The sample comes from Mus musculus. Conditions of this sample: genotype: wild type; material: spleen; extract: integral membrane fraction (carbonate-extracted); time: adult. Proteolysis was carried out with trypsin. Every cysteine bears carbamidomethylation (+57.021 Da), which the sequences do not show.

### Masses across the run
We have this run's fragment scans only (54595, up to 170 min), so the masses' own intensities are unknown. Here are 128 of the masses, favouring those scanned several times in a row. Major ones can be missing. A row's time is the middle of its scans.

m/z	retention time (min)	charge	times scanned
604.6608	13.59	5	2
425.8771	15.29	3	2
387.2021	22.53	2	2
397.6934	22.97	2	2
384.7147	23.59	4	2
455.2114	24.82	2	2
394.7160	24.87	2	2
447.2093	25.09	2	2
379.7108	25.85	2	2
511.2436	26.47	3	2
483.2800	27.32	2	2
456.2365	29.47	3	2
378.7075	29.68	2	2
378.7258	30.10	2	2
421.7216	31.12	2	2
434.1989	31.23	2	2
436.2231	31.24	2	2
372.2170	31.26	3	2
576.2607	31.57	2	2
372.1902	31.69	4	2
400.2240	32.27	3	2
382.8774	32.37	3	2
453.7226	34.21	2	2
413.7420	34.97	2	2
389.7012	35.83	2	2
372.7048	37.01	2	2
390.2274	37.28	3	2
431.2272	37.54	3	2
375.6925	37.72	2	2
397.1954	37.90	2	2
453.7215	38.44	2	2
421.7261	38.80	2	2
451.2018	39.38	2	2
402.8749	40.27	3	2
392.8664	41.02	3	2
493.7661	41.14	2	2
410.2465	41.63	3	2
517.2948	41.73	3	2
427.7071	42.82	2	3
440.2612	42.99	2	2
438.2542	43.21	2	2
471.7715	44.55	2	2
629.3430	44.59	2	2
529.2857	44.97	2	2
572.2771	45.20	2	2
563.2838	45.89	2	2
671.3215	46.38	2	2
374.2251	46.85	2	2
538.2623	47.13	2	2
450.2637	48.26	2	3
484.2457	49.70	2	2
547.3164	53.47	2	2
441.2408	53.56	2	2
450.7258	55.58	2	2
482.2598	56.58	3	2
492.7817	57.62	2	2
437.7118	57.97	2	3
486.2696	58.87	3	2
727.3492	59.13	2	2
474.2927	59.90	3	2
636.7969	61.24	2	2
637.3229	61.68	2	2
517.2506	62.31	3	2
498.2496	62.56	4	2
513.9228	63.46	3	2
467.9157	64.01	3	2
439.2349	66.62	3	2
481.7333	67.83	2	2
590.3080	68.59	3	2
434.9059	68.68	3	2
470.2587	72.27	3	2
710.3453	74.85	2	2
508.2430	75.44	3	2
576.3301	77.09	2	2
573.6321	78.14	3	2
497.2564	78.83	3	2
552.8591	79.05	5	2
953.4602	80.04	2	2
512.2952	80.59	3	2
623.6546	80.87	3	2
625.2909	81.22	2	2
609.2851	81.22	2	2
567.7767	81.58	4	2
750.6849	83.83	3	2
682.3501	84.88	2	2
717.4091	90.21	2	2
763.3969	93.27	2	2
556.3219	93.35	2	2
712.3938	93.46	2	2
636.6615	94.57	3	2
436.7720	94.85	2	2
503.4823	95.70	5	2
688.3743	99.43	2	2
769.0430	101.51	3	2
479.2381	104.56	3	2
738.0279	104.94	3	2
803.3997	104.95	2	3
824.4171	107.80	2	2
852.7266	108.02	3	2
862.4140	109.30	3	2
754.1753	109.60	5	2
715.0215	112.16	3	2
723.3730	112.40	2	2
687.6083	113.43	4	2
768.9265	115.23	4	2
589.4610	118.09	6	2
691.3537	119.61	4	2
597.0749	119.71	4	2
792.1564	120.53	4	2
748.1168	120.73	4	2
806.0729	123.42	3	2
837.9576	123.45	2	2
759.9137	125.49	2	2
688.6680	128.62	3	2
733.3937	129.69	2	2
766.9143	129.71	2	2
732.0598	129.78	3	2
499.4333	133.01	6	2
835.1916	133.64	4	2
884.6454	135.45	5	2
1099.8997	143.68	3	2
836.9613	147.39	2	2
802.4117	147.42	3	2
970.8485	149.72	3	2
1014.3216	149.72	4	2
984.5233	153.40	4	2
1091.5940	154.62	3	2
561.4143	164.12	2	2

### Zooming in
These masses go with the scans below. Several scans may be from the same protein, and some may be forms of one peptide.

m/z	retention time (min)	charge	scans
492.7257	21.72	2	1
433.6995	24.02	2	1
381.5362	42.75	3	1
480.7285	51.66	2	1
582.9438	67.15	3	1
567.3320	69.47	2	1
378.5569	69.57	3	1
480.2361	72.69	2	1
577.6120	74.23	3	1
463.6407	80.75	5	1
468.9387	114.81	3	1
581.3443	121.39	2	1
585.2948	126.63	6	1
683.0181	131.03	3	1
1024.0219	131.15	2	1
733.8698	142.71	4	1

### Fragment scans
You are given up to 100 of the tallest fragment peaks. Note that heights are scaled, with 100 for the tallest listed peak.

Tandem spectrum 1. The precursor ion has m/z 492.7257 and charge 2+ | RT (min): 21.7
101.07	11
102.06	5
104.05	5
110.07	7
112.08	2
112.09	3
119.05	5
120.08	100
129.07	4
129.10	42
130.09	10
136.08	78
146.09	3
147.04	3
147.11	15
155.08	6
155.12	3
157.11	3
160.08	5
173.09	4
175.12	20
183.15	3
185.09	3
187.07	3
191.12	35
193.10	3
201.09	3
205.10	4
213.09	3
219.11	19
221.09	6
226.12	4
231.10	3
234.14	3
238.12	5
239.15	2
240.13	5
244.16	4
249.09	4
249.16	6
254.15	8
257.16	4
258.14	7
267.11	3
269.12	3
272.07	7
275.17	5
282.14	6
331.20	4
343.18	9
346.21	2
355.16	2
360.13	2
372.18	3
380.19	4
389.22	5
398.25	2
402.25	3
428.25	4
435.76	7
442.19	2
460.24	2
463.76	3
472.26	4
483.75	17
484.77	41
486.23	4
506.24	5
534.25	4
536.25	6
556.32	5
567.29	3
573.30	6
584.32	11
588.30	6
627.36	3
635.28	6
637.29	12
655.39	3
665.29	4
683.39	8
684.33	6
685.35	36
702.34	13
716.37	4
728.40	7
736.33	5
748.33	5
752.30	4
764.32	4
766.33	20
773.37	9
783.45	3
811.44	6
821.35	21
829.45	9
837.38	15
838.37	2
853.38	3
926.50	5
Putative peptide: FAETM(+15.99)NQK
Probability: 99%
Also possible: none
Assignments: imm. Q (101.07) | imm. E (102.06) | imm. M (104.05) | imm. F (120.08) | y1-18 (129.10) | y1-17 (130.09) | y1 (147.11) | a2 (191.12) | b2 (219.11) | y2-18 (257.16) | y2-17 (258.14) | y2 (275.17) | y3-17 (372.18) | y3 (389.22) | y4 (536.25) | y5-64 (573.30) | y5 (637.29) | y6-64 (702.34) | y6-18 (748.33) | y6 (766.33) | y7 (837.38)

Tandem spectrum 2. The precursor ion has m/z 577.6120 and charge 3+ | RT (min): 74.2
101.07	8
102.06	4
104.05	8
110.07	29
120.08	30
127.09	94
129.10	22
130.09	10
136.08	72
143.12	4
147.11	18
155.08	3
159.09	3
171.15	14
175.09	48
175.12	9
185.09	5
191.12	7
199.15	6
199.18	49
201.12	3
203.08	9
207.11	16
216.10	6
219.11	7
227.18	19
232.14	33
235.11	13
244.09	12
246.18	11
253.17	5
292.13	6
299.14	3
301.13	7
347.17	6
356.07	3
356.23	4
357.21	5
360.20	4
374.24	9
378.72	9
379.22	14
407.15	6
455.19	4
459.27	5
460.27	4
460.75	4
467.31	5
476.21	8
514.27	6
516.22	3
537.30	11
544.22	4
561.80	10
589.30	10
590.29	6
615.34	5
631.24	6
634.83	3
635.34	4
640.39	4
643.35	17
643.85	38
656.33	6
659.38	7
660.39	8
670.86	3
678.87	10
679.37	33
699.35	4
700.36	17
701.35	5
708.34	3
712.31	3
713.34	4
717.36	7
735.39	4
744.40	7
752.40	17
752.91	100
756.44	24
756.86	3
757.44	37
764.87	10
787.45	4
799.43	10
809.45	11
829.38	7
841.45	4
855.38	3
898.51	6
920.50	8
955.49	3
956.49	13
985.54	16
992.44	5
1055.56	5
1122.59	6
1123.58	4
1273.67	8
Putative peptide: AMNEYHSVVYYQVK
Probability: 99%
Also possible: none
Assignments: imm. Q (101.07) | imm. E (102.06) | imm. M (104.05) | imm. H (110.07) | y1-18 (129.10) | y1-17 (130.09) | imm. Y (136.08) | y1 (147.11) | a2 (175.09) | b2 (203.08) | y2 (246.18) | y3-18 (356.23) | y3-17 (357.21) | y3 (374.24) | int(NEY) (407.15) | int(YYQ) (455.19) | y4 (537.30) | int(NEYH) (544.22) | y9(2+) (561.80) | y5 (700.36) | y12(2+) (764.87) | y6 (799.43) | y7 (898.51) | y8 (985.54) | y9 (1122.59)

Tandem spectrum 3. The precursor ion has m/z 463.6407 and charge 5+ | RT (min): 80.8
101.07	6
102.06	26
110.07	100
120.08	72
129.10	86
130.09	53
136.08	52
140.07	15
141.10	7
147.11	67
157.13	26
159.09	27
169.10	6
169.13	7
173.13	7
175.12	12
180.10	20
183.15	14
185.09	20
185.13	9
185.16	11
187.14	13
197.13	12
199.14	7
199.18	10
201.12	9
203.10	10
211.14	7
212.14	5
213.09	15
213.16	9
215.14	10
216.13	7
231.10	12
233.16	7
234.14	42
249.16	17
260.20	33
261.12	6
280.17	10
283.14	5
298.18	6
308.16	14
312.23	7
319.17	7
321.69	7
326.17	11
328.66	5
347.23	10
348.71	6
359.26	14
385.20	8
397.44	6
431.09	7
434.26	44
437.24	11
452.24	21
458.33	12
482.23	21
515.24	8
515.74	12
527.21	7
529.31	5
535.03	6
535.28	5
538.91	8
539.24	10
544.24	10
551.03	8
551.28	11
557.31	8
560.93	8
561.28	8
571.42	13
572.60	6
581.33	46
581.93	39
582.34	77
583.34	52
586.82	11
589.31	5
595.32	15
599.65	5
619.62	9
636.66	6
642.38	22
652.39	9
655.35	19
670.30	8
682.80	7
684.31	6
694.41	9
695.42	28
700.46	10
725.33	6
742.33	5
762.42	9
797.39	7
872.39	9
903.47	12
Putative peptide: LM(+15.99)KEDGTTLHDGYHELVVLK
Probability: 99%
Also possible: none
Assignments: imm. E (102.06) | imm. H (110.07) | y1-18 (129.10) | y1-17 (130.09) | imm. Y (136.08) | y1 (147.11) | b2-64 (197.13) | y2 (260.20) | b2 (261.12) | int(LVV) (312.23) | y3 (359.26) | y11(3+) (437.24) | y4 (458.33) | y9(2+) (529.31) | b14(3+) (538.91) | b14(3+)+i (539.24) | y5 (571.42) | b15(3+) (581.93) | y10(2+) (586.82) | y16(3+) (599.65) | b16(3+) (619.62) | y11(2+) (655.35) | y6 (700.46) | y13(2+) (762.42) | b15(2+) (872.39)

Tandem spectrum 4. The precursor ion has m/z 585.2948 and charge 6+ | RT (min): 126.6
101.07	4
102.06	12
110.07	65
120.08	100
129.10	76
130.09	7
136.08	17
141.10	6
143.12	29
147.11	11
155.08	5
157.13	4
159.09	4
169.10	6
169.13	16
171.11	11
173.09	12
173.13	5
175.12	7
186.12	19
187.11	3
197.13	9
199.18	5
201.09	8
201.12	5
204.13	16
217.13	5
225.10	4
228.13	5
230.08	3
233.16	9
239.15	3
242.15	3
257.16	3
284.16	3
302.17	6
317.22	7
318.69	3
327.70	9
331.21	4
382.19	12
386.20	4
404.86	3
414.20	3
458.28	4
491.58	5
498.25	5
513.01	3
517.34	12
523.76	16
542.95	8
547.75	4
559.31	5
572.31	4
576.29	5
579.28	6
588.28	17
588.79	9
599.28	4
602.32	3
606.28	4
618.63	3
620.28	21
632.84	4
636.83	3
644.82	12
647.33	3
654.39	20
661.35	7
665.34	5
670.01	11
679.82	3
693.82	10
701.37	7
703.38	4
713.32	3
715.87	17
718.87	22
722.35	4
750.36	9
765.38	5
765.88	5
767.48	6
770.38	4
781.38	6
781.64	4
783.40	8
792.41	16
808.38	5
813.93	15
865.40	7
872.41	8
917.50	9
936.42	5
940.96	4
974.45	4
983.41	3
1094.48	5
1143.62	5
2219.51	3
Putative peptide: GKAESDEEKQHFIPFHPVSAENDFLHSLLGK
Probability: 99%
Also possible: none
Assignments: imm. Q (101.07) | imm. E (102.06) | imm. H (110.07) | b3-18(2+) (120.08) | y1-18 (129.10) | y1-17 (130.09) | int(LG-28) (143.12) | y1 (147.11) | b2-17 (169.10) | int(PV-28) (169.13) | int(LG) (171.11) | int(AE-28) (173.09) | int(SL-28) (173.13) | b2 (186.12) | y2-17 (187.11) | int(PV) (197.13) | int(AE) (201.09) | int(SL) (201.12) | y2 (204.13) | int(HS) (225.10) | int(ND) (230.08) | b3-18 (239.15) | b3 (257.16) | int(PVS) (284.16) | y3 (317.22) | y6-18(2+) (318.69) | y6(2+) (327.70) | int(PFH) (382.19) | b4 (386.20) | y5 (517.34) | y15(3+) (542.95) | y10(2+) (572.31) | b11(2+) (620.28) | y11(2+) (636.83) | y6 (654.39) | int(PFHPVS) (665.34) | y18(3+) (670.01) | b12(2+) (693.82) | y13(2+) (715.87) | b13(2+) (750.36) | y7 (767.48) | y15(2+) (813.93) | b15(2+) (872.41) | b16(2+) (940.96) | b9 (974.45) | y10 (1143.62)

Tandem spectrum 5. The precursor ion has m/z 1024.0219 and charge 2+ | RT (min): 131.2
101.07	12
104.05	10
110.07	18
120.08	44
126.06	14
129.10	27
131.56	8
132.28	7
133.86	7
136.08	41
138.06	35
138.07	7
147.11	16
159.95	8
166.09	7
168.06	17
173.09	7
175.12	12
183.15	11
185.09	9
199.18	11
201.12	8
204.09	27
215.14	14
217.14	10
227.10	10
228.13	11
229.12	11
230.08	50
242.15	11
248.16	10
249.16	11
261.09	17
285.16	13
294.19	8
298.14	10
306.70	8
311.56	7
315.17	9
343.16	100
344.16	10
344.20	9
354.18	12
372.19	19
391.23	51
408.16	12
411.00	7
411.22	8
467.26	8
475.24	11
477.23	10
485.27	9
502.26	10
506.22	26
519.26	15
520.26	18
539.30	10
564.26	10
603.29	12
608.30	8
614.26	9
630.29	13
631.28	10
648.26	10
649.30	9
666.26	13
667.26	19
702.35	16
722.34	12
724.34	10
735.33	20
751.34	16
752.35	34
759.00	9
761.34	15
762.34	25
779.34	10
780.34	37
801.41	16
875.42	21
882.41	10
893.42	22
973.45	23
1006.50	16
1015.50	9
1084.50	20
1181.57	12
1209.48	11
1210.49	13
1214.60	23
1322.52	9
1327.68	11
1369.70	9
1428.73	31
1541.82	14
Putative peptide: NDIYITLLQGDFDKYTK
Probability: 99%
Also possible: none
Assignments: imm. Q (101.07) | imm. F (120.08) | y1-18 (129.10) | imm. Y (136.08) | y1 (147.11) | b2 (230.08) | y2 (248.16) | a3 (315.17) | b3 (343.16) | y3 (411.22) | b4 (506.22) | b6-18 (702.35) | y6 (801.41) | y8 (973.45) | parent-17(2+) (1015.50) | y9-17 (1084.50) | y10 (1214.60) | y11 (1327.68) | y12 (1428.73) | y13 (1541.82)

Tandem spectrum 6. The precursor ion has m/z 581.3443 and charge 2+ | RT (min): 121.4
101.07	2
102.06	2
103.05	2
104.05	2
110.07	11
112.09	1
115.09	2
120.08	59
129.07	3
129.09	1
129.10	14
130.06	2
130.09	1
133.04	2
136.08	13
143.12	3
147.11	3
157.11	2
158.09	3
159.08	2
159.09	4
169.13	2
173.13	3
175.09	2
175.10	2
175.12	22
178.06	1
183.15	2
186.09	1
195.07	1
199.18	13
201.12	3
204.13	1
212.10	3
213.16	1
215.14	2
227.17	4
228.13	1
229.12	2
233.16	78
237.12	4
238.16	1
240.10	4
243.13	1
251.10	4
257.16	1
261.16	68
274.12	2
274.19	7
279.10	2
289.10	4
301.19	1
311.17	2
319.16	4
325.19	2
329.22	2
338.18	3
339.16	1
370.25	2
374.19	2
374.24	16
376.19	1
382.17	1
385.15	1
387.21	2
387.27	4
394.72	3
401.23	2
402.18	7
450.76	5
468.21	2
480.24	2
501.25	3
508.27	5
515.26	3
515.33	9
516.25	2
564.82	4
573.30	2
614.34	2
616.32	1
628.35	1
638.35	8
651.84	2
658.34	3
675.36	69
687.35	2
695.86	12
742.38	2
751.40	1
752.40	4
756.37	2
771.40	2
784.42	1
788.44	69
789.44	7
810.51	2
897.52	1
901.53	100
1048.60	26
Putative peptide: IFLICQIVR
Probability: 99%
Also possible: none
Assignments: imm. Q (101.07) | imm. R-17 (112.09) | imm. F (120.08) | imm. C(cam) (133.04) | y1-18 (157.11) | y1-17 (158.09) | y1 (175.12) | int(LI-28) (199.18) | int(IV) (213.16) | int(LI) (227.17) | a2 (233.16) | y2-17 (257.16) | b2 (261.16) | int(IC) (274.12) | y2 (274.19) | int(CQ) (289.10) | y5(2+) (338.18) | y3-17 (370.25) | b3 (374.24) | int(LIC) (387.21) | y3 (387.27) | y6(2+) (394.72) | int(ICQ) (402.18) | int(CQIV) (501.25) | y4 (515.33) | y5-17 (658.34) | y5 (675.36) | y6 (788.44) | y7 (901.53) | y8 (1048.60)

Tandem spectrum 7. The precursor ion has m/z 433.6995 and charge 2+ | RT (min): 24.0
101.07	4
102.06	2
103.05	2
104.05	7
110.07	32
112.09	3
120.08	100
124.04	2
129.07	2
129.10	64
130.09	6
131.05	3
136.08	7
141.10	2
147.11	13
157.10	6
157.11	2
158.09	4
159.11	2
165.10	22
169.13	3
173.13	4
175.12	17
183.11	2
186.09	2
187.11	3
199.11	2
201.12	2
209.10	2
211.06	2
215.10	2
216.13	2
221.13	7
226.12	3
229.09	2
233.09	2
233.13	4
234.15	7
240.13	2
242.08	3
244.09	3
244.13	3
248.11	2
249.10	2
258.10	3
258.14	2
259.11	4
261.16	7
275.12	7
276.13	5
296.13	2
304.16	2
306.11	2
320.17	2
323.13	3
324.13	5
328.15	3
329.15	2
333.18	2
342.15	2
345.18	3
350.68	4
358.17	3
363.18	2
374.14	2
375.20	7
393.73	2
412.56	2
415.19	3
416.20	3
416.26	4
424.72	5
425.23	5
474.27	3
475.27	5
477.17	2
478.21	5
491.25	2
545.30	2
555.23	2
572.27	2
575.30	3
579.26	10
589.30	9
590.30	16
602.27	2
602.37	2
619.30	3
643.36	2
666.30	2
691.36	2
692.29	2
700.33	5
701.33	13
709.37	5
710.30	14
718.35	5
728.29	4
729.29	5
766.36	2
Putative peptide: GVMTDESK
Probability: 99%
Also possible: none
Assignments: imm. E (102.06) | imm. M (104.05) | a2 (129.10) | y1-17 (130.09) | y1 (147.11) | b2 (157.10) | y2-18 (216.13) | y2 (234.15) | y3-18 (345.18) | y3 (363.18) | y4 (478.21) | y5 (579.26) | y6-18 (692.29) | y6 (710.30)

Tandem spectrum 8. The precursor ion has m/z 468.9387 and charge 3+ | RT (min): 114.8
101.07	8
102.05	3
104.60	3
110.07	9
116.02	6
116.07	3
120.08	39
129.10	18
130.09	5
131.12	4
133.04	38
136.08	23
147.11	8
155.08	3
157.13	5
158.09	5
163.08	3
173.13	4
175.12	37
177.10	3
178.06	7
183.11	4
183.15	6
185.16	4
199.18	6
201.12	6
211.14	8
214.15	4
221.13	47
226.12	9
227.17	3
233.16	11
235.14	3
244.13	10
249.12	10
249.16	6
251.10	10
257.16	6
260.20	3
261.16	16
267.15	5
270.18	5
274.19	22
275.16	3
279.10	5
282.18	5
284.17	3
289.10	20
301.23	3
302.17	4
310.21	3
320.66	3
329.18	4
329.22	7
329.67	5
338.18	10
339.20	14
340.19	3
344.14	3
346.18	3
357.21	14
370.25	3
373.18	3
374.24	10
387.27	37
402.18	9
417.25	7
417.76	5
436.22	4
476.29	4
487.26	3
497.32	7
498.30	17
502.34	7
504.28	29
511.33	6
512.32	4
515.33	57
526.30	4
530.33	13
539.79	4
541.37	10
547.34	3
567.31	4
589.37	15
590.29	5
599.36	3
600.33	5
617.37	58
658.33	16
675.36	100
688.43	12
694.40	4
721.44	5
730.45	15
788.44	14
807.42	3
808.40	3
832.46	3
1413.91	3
Relative to scan 6, the neutral mass is about 243.12 Da heavier. The peaks in common include that scan's y1, y2, y3, y4, y5, y5(2+) and y6. Moved by the same mass: scan 6's b2 to 504.28 (b4 here), b3 to 617.37 (b5 here).
Putative peptide: DKIFLICQIVR
Probability: 98%
Also possible: none
Assignments: imm. Q (101.07) | imm. F (120.08) | imm. C(cam) (133.04) | y1-17 (158.09) | y1 (175.12) | int(LI-28) (199.18) | b2-18 (226.12) | int(LI) (227.17) | int(IF-28) (233.16) | b2 (244.13) | y2-17 (257.16) | int(IF) (261.16) | y2 (274.19) | int(CQ) (289.10) | a3 (329.22) | y5-17(2+) (329.67) | y5(2+) (338.18) | b3-18 (339.20) | b3-17 (340.19) | b3 (357.21) | y3-17 (370.25) | int(IFL) (374.24) | y3 (387.27) | int(ICQ) (402.18) | a4 (476.29) | b4-17 (487.26) | y4-18 (497.32) | y4-17 (498.30) | int(KIFL) (502.34) | b4 (504.28) | y4 (515.33) | a5 (589.37) | b5-18 (599.36) | b5-17 (600.33) | b5 (617.37) | y5-17 (658.33) | y5 (675.36) | b6 (730.45) | y6 (788.44)

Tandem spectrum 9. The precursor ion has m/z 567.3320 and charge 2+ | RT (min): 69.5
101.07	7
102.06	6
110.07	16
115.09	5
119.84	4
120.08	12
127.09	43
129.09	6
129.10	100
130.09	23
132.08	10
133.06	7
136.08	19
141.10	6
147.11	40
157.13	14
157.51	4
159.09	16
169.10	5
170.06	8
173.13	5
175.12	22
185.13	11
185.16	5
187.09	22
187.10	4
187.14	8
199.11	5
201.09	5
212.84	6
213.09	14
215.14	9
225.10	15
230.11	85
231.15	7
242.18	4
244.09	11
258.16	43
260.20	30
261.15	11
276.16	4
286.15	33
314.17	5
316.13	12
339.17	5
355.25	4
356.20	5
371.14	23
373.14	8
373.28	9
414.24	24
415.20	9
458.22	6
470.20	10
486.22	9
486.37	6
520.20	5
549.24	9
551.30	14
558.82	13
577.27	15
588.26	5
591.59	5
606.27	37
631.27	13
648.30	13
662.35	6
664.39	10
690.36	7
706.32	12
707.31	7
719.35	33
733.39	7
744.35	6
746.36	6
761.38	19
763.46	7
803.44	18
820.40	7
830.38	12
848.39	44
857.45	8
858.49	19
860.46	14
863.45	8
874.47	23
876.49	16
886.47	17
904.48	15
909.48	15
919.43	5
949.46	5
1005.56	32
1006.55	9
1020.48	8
Putative peptide: KFENEIILK
Probability: 99%
Also possible: none
Assignments: imm. E (102.06) | imm. F (120.08) | y1-18 (129.10) | y1-17 (130.09) | y1 (147.11) | b2-18 (258.16) | y2 (260.20) | int(ENE) (373.14) | y3 (373.28) | int(ENEI) (486.22) | y4 (486.37) | parent-17(2+) (558.82) | b5-17 (631.27) | b5 (648.30) | a6 (733.39) | b6-17 (744.35) | b6 (761.38) | b7-17 (857.45) | y7 (858.49) | b7 (874.47) | y8 (1005.56)

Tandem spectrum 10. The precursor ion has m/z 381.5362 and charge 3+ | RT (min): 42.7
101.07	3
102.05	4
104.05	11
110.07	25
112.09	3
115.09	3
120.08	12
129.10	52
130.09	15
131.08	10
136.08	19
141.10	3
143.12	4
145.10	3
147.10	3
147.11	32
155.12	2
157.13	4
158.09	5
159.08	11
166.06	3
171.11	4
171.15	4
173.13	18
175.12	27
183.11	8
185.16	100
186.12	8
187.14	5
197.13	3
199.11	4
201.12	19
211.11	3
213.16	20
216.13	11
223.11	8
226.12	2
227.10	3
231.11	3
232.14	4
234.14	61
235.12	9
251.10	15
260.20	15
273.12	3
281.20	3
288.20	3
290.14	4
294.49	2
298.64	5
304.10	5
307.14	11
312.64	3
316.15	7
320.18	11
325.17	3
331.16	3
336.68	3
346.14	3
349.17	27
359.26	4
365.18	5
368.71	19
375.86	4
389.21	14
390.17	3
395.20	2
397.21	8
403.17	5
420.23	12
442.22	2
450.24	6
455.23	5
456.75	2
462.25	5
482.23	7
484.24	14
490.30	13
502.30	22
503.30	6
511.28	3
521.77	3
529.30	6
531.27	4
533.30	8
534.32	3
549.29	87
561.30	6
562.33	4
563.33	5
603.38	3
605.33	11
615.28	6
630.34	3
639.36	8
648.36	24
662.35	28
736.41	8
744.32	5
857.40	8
Putative peptide: KDYPHLVDR
Probability: 99%
Also possible: none
Assignments: imm. H (110.07) | imm. R-17 (112.09) | imm. Y (136.08) | y1-17 (158.09) | y1 (175.12) | a2 (216.13) | b2-18 (226.12) | b2-17 (227.10) | y2-17 (273.12) | y2 (290.14) | b5-17(2+) (312.64) | y5(2+) (320.18) | y6(2+) (368.71) | parent-17(3+) (375.86) | y3 (389.21) | b3-17 (390.17) | y7(2+) (450.24) | y4 (502.30) | y5 (639.36) | y6 (736.41)
Likely also present: TGKLEMSYSK/3 at m/z 381.86, with y1 (147.11) | b2 (159.08) | y2 (234.14) | y3 (397.21) | y4 (484.24) | b5 (529.30) | y5 (615.28) | y6 (744.32) | y7 (857.40)

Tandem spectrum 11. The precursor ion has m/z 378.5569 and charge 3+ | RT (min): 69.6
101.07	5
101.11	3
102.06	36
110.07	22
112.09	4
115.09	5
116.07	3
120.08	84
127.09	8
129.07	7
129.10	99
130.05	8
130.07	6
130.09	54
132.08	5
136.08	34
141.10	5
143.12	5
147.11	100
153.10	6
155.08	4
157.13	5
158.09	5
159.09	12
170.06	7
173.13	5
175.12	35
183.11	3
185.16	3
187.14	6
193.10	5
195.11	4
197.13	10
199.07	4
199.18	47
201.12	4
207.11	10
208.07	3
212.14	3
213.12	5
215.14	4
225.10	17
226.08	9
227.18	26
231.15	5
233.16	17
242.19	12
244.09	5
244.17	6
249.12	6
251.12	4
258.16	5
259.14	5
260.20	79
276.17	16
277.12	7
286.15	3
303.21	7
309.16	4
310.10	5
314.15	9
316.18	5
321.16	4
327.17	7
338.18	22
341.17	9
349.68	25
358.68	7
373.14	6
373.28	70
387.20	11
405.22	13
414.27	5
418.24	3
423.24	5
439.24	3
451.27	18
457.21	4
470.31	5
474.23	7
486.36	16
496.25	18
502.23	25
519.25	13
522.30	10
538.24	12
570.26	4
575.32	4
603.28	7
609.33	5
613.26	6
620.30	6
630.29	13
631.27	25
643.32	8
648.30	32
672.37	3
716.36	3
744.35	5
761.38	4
Same neutral mass as scan 9, in a different charge state and at about the same time. The peaks in common include scan 9's b5, b6, y1, y2, y3 and y4.
Putative peptide: KFENEIILK
Probability: 99%
Also possible: none
Assignments: a1 (101.11) | imm. E (102.06) | imm. F (120.08) | y1-18 (129.10) | y1-17 (130.09) | y1 (147.11) | y3(2+) (187.14) | int(II-28) (199.18) | int(EN-18) (226.08) | int(II) (227.18) | y2-18 (242.19) | int(EN) (244.09) | int(FE-28) (249.12) | b2-18 (258.16) | b2-17 (259.14) | y2 (260.20) | b2 (276.17) | int(FE) (277.12) | y3 (373.28) | b3-18 (387.20) | b3 (405.22) | y4 (486.36) | b4-17 (502.23) | b4 (519.25) | b5-18 (630.29) | b5-17 (631.27) | b5 (648.30) | b6-17 (744.35) | b6 (761.38)

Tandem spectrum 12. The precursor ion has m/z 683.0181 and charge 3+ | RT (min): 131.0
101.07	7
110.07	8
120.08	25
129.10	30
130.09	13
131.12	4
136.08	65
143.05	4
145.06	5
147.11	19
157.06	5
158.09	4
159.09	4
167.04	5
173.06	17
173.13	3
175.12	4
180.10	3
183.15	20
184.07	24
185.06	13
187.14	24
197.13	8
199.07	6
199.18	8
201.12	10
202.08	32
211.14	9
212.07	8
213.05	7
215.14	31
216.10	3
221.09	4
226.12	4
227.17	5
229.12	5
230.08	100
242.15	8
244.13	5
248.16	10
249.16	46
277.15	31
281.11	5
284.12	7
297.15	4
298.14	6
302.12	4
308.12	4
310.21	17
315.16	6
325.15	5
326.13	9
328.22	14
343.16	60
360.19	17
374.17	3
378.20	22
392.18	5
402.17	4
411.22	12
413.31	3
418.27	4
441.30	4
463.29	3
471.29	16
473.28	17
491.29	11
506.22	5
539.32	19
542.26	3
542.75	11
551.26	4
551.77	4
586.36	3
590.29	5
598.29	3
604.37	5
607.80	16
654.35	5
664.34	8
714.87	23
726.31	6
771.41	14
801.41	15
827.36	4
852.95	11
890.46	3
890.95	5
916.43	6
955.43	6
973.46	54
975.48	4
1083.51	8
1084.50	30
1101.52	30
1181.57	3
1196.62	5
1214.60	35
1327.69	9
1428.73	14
Same neutral mass as scan 5, in a different charge state and at about the same time. The peaks in common include scan 5's y1, y2, y3, y6, y8, y10, y11 and y12.
Putative peptide: NDIYITLLQGDFDKYTK
Probability: 99%
Also possible: none
Assignments: imm. Q (101.07) | imm. F (120.08) | y1-18 (129.10) | y1-17 (130.09) | imm. Y (136.08) | int(GD-28) (145.06) | y1 (147.11) | int(GD) (173.06) | int(IT-28) (187.14) | int(IT-18) (197.13) | int(LL-28) (199.18) | int(DI-28) (201.12) | a2 (202.08) | b2-18 (212.07) | b2-17 (213.05) | int(IT) (215.14) | int(LL) (227.17) | int(DI) (229.12) | b2 (230.08) | int(LQ) (242.15) | int(DK) (244.13) | y2 (248.16) | int(IY-28) (249.16) | int(IY) (277.15) | int(ITL-18) (310.21) | a3 (315.16) | b3-18 (325.15) | b3-17 (326.13) | int(ITL) (328.22) | b3 (343.16) | int(YIT-18) (360.19) | int(YIT) (378.20) | int(DIY) (392.18) | y3 (411.22) | int(ITLL) (441.30) | int(IYIT) (491.29) | b4 (506.22) | y4 (539.32) | y9-18(2+) (542.26) | y9-17(2+) (542.75) | y9(2+) (551.26) | y9(2+)+i (551.77) | y10(2+) (607.80) | y5 (654.35) | y11(2+) (664.34) | y12(2+) (714.87) | y13(2+) (771.41) | y6 (801.41) | y14(2+) (852.95) | y7 (916.43) | y8 (973.46) | y9-18 (1083.51) | y9-17 (1084.50) | y9 (1101.52) | y10 (1214.60) | y11 (1327.69) | y12 (1428.73)

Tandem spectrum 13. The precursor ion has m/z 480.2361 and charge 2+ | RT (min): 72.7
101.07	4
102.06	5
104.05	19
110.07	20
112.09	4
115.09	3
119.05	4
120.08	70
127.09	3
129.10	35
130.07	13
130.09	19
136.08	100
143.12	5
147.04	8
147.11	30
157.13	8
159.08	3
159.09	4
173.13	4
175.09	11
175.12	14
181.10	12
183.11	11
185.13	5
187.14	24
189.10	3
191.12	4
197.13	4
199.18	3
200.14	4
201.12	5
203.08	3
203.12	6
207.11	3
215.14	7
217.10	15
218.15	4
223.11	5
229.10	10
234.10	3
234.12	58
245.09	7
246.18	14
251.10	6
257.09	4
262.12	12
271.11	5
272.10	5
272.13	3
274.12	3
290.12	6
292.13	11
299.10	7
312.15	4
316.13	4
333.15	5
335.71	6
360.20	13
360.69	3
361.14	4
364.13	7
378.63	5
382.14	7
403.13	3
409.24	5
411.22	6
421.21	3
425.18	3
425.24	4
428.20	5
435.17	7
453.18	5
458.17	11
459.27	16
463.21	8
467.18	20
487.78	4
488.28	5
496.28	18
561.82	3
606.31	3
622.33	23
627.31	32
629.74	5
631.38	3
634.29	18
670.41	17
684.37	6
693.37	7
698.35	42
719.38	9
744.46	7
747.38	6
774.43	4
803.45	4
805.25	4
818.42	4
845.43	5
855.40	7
Putative peptide: NFAMSYVK
Probability: 99%
Also possible: none
Assignments: imm. M (104.05) | imm. F (120.08) | y1-18 (129.10) | y1-17 (130.09) | imm. Y (136.08) | y1 (147.11) | int(AM) (203.08) | int(SY-28) (223.11) | a2 (234.12) | b2-17 (245.09) | y2 (246.18) | int(SY) (251.10) | b2 (262.12) | int(AMS-18) (272.10) | int(AMS) (290.12) | b3-17 (316.13) | b3 (333.15) | int(MSY-18) (364.13) | int(MSY) (382.14) | y3 (409.24) | int(AMSY) (453.18) | y4 (496.28) | y5 (627.31) | y6 (698.35) | y7 (845.43)

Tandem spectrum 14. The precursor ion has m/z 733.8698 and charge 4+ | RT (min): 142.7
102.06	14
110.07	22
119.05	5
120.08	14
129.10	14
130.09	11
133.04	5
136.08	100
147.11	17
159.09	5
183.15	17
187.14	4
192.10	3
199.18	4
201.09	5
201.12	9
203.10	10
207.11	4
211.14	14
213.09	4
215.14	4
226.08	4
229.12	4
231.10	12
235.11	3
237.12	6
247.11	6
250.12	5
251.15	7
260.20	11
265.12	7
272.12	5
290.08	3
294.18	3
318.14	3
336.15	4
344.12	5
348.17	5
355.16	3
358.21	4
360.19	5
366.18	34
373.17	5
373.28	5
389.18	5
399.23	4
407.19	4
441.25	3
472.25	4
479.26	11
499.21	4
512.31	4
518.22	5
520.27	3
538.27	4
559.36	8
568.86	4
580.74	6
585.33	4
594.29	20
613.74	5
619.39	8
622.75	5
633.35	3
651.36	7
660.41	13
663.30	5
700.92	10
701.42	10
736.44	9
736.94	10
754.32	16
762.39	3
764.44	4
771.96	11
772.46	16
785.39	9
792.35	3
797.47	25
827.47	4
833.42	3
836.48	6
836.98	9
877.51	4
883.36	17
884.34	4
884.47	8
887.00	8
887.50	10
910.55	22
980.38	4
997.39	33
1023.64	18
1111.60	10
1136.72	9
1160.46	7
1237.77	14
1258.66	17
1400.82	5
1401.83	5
Putative peptide: DLHLDCENYTEAAYTLLLHTWLLK
Probability: 99%
Also possible: none
Assignments: imm. E (102.06) | imm. H (110.07) | y1-18 (129.10) | y1-17 (130.09) | imm. C(cam) (133.04) | imm. Y (136.08) | y1 (147.11) | imm. W (159.09) | y3(2+) (187.14) | int(EA) (201.09) | a2 (201.12) | int(TE-28) (203.10) | int(AY-28) (207.11) | int(TE-18) (213.09) | int(TL) (215.14) | b2 (229.12) | int(TE) (231.10) | int(AY) (235.11) | int(YT-28) (237.12) | int(YT-18) (247.11) | int(LH) (251.15) | y2 (260.20) | int(YT) (265.12) | int(EAA) (272.12) | int(CE) (290.08) | int(AYT-18) (318.14) | int(AYT) (336.15) | b3-18 (348.17) | b3 (366.18) | int(TEAA) (373.17) | y3 (373.28) | y6(2+) (399.23) | int(AAYT) (407.19) | b4 (479.26) | b8(2+) (499.21) | int(LHTW) (538.27) | y4 (559.36) | y9(2+) (568.86) | b9(2+) (580.74) | b5 (594.29) | y10(2+) (619.39) | b10-17(2+) (622.75) | y5 (660.41) | y11(2+) (700.92) | y11(2+)+i (701.42) | y12(2+) (736.44) | y12(2+)+i (736.94) | b6 (754.32) | y13(2+) (771.96) | y13(2+)+i (772.46) | y6 (797.47) | y14-18(2+) (827.47) | y14(2+) (836.48) | y14(2+)+i (836.98) | b7 (883.36) | y15(2+) (887.00) | y15(2+)+i (887.50) | y7 (910.55) | b8-17 (980.38) | y8 (1023.64) | y9 (1136.72) | b9 (1160.46) | y10 (1237.77) | y11 (1400.82) | y11+i (1401.83)

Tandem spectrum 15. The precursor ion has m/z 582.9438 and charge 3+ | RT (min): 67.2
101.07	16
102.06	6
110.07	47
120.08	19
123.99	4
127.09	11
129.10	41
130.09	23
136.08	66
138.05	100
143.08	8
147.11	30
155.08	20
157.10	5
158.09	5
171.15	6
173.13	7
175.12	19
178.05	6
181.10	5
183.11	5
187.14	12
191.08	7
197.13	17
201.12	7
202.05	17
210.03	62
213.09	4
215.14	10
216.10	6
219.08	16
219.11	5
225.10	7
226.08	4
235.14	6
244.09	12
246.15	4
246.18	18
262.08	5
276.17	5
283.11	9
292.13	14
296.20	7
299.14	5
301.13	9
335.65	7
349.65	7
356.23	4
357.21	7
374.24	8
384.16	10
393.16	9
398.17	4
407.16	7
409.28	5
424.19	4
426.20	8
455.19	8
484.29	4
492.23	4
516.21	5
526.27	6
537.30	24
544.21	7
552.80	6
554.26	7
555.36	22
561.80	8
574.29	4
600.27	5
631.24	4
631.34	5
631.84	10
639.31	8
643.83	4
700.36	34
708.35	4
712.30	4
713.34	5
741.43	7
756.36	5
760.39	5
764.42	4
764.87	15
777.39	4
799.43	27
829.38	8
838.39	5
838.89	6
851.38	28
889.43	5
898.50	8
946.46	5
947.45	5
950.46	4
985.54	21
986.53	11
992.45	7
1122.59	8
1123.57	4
Against scan 2, the neutral mass is about 16.00 Da heavier. Shared peaks include scan 2's y4, y5, y6, y7, y8, y9, y9(2+) and y12(2+). Shifted by that mass: scan 2's b2 to 219.08.
Putative peptide: AM(+15.99)NEYHSVVYYQVK
Probability: 99%
Also possible: none
Assignments: imm. Q (101.07) | imm. E (102.06) | imm. H (110.07) | y1-18 (129.10) | y1-17 (130.09) | imm. Y (136.08) | y1 (147.11) | b2-64 (155.08) | a2 (191.08) | b2 (219.08) | y2 (246.18) | y3-18 (356.23) | y3-17 (357.21) | y3 (374.24) | b4-64 (398.17) | int(NEY) (407.16) | int(YYQ) (455.19) | y4 (537.30) | int(NEYH) (544.21) | y9-18(2+) (552.80) | int(VYYQ) (554.26) | y9(2+) (561.80) | y5 (700.36) | y12-17(2+) (756.36) | y12(2+) (764.87) | y6 (799.43) | y13-18(2+) (829.38) | y13(2+) (838.39) | y13(2+)+i (838.89) | y7 (898.50) | y8 (985.54) | y9 (1122.59)

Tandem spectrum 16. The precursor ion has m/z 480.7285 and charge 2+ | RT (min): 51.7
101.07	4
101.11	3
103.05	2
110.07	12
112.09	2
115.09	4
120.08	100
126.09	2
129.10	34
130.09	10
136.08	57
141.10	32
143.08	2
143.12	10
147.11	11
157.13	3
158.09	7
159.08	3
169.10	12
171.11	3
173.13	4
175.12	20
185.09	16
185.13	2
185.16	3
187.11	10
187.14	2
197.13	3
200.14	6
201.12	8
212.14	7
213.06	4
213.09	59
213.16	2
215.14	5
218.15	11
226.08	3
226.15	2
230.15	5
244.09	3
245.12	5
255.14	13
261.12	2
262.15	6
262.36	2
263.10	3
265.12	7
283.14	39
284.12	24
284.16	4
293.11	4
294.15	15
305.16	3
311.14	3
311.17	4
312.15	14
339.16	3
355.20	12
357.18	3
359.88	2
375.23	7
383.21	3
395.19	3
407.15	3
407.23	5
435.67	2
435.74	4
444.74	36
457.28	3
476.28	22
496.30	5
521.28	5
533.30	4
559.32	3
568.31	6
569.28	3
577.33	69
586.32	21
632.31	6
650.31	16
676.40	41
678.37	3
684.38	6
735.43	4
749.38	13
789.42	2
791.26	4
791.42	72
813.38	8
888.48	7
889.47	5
Putative peptide: FYENIM(+15.99)K
Probability: 99%
Also possible: none
Assignments: imm. K (101.11) | imm. F (120.08) | y1-18 (129.10) | y1-17 (130.09) | imm. Y (136.08) | y1 (147.11) | y2-64 (230.15) | a2 (283.14) | y2 (294.15) | b2 (311.14) | int(ENI-18) (339.16) | int(ENI) (357.18) | int(YEN) (407.15) | y3 (407.23) | y4-64 (457.28) | y4 (521.28) | y5-18 (632.31) | y5 (650.31) | y6-64 (749.38) | y6 (813.38)
Likely also present: APDVTTLSR/2 at m/z 480.26, with b2 (169.10) | y1 (175.12) | y2 (262.15) | b3 (284.12) | y3 (375.23) | y4 (476.28) | y5 (577.33) | y6 (676.40) | y7 (791.42) | y8 (888.48)

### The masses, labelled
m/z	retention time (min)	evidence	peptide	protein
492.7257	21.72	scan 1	FAETM(+15.99)NQK	Dock2
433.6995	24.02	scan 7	GVMTDESK	Dock2
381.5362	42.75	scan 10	KDYPHLVDR	Dock2
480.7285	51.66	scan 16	FYENIM(+15.99)K	Dock2
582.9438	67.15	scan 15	AM(+15.99)NEYHSVVYYQVK	Dock2
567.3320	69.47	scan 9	KFENEIILK	Dock2
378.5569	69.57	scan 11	KFENEIILK	Dock2
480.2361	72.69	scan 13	NFAMSYVK	Dock2
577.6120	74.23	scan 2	AMNEYHSVVYYQVK	Dock2
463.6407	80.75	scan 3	LM(+15.99)KEDGTTLHDGYHELVVLK	Dock2
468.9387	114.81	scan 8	DKIFLICQIVR	Dock2
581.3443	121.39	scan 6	IFLICQIVR	Dock2
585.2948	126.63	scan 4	GKAESDEEKQHFIPFHPVSAENDFLHSLLGK	Dock2
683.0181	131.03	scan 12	NDIYITLLQGDFDKYTK	Dock2
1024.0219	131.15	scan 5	NDIYITLLQGDFDKYTK	Dock2
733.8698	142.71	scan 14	DLHLDCENYTEAAYTLLLHTWLLK	Dock2

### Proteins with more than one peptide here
- Scans 1, 2, 3, 4, 5, 6, 7, 8, 9, 10, 11, 12, 13, 14, 15 and 16: 13 peptides of Dedicator of cytokinesis protein 2 (Dock2, Q8C3J5). These scans cover residues 291-301, 336-366, 395-403, 424-440, 472-485, 526-553, 1006-1013, 1126-1134, 1189-1196, 1228-1251 and 1327-1333 of its 1828 residues.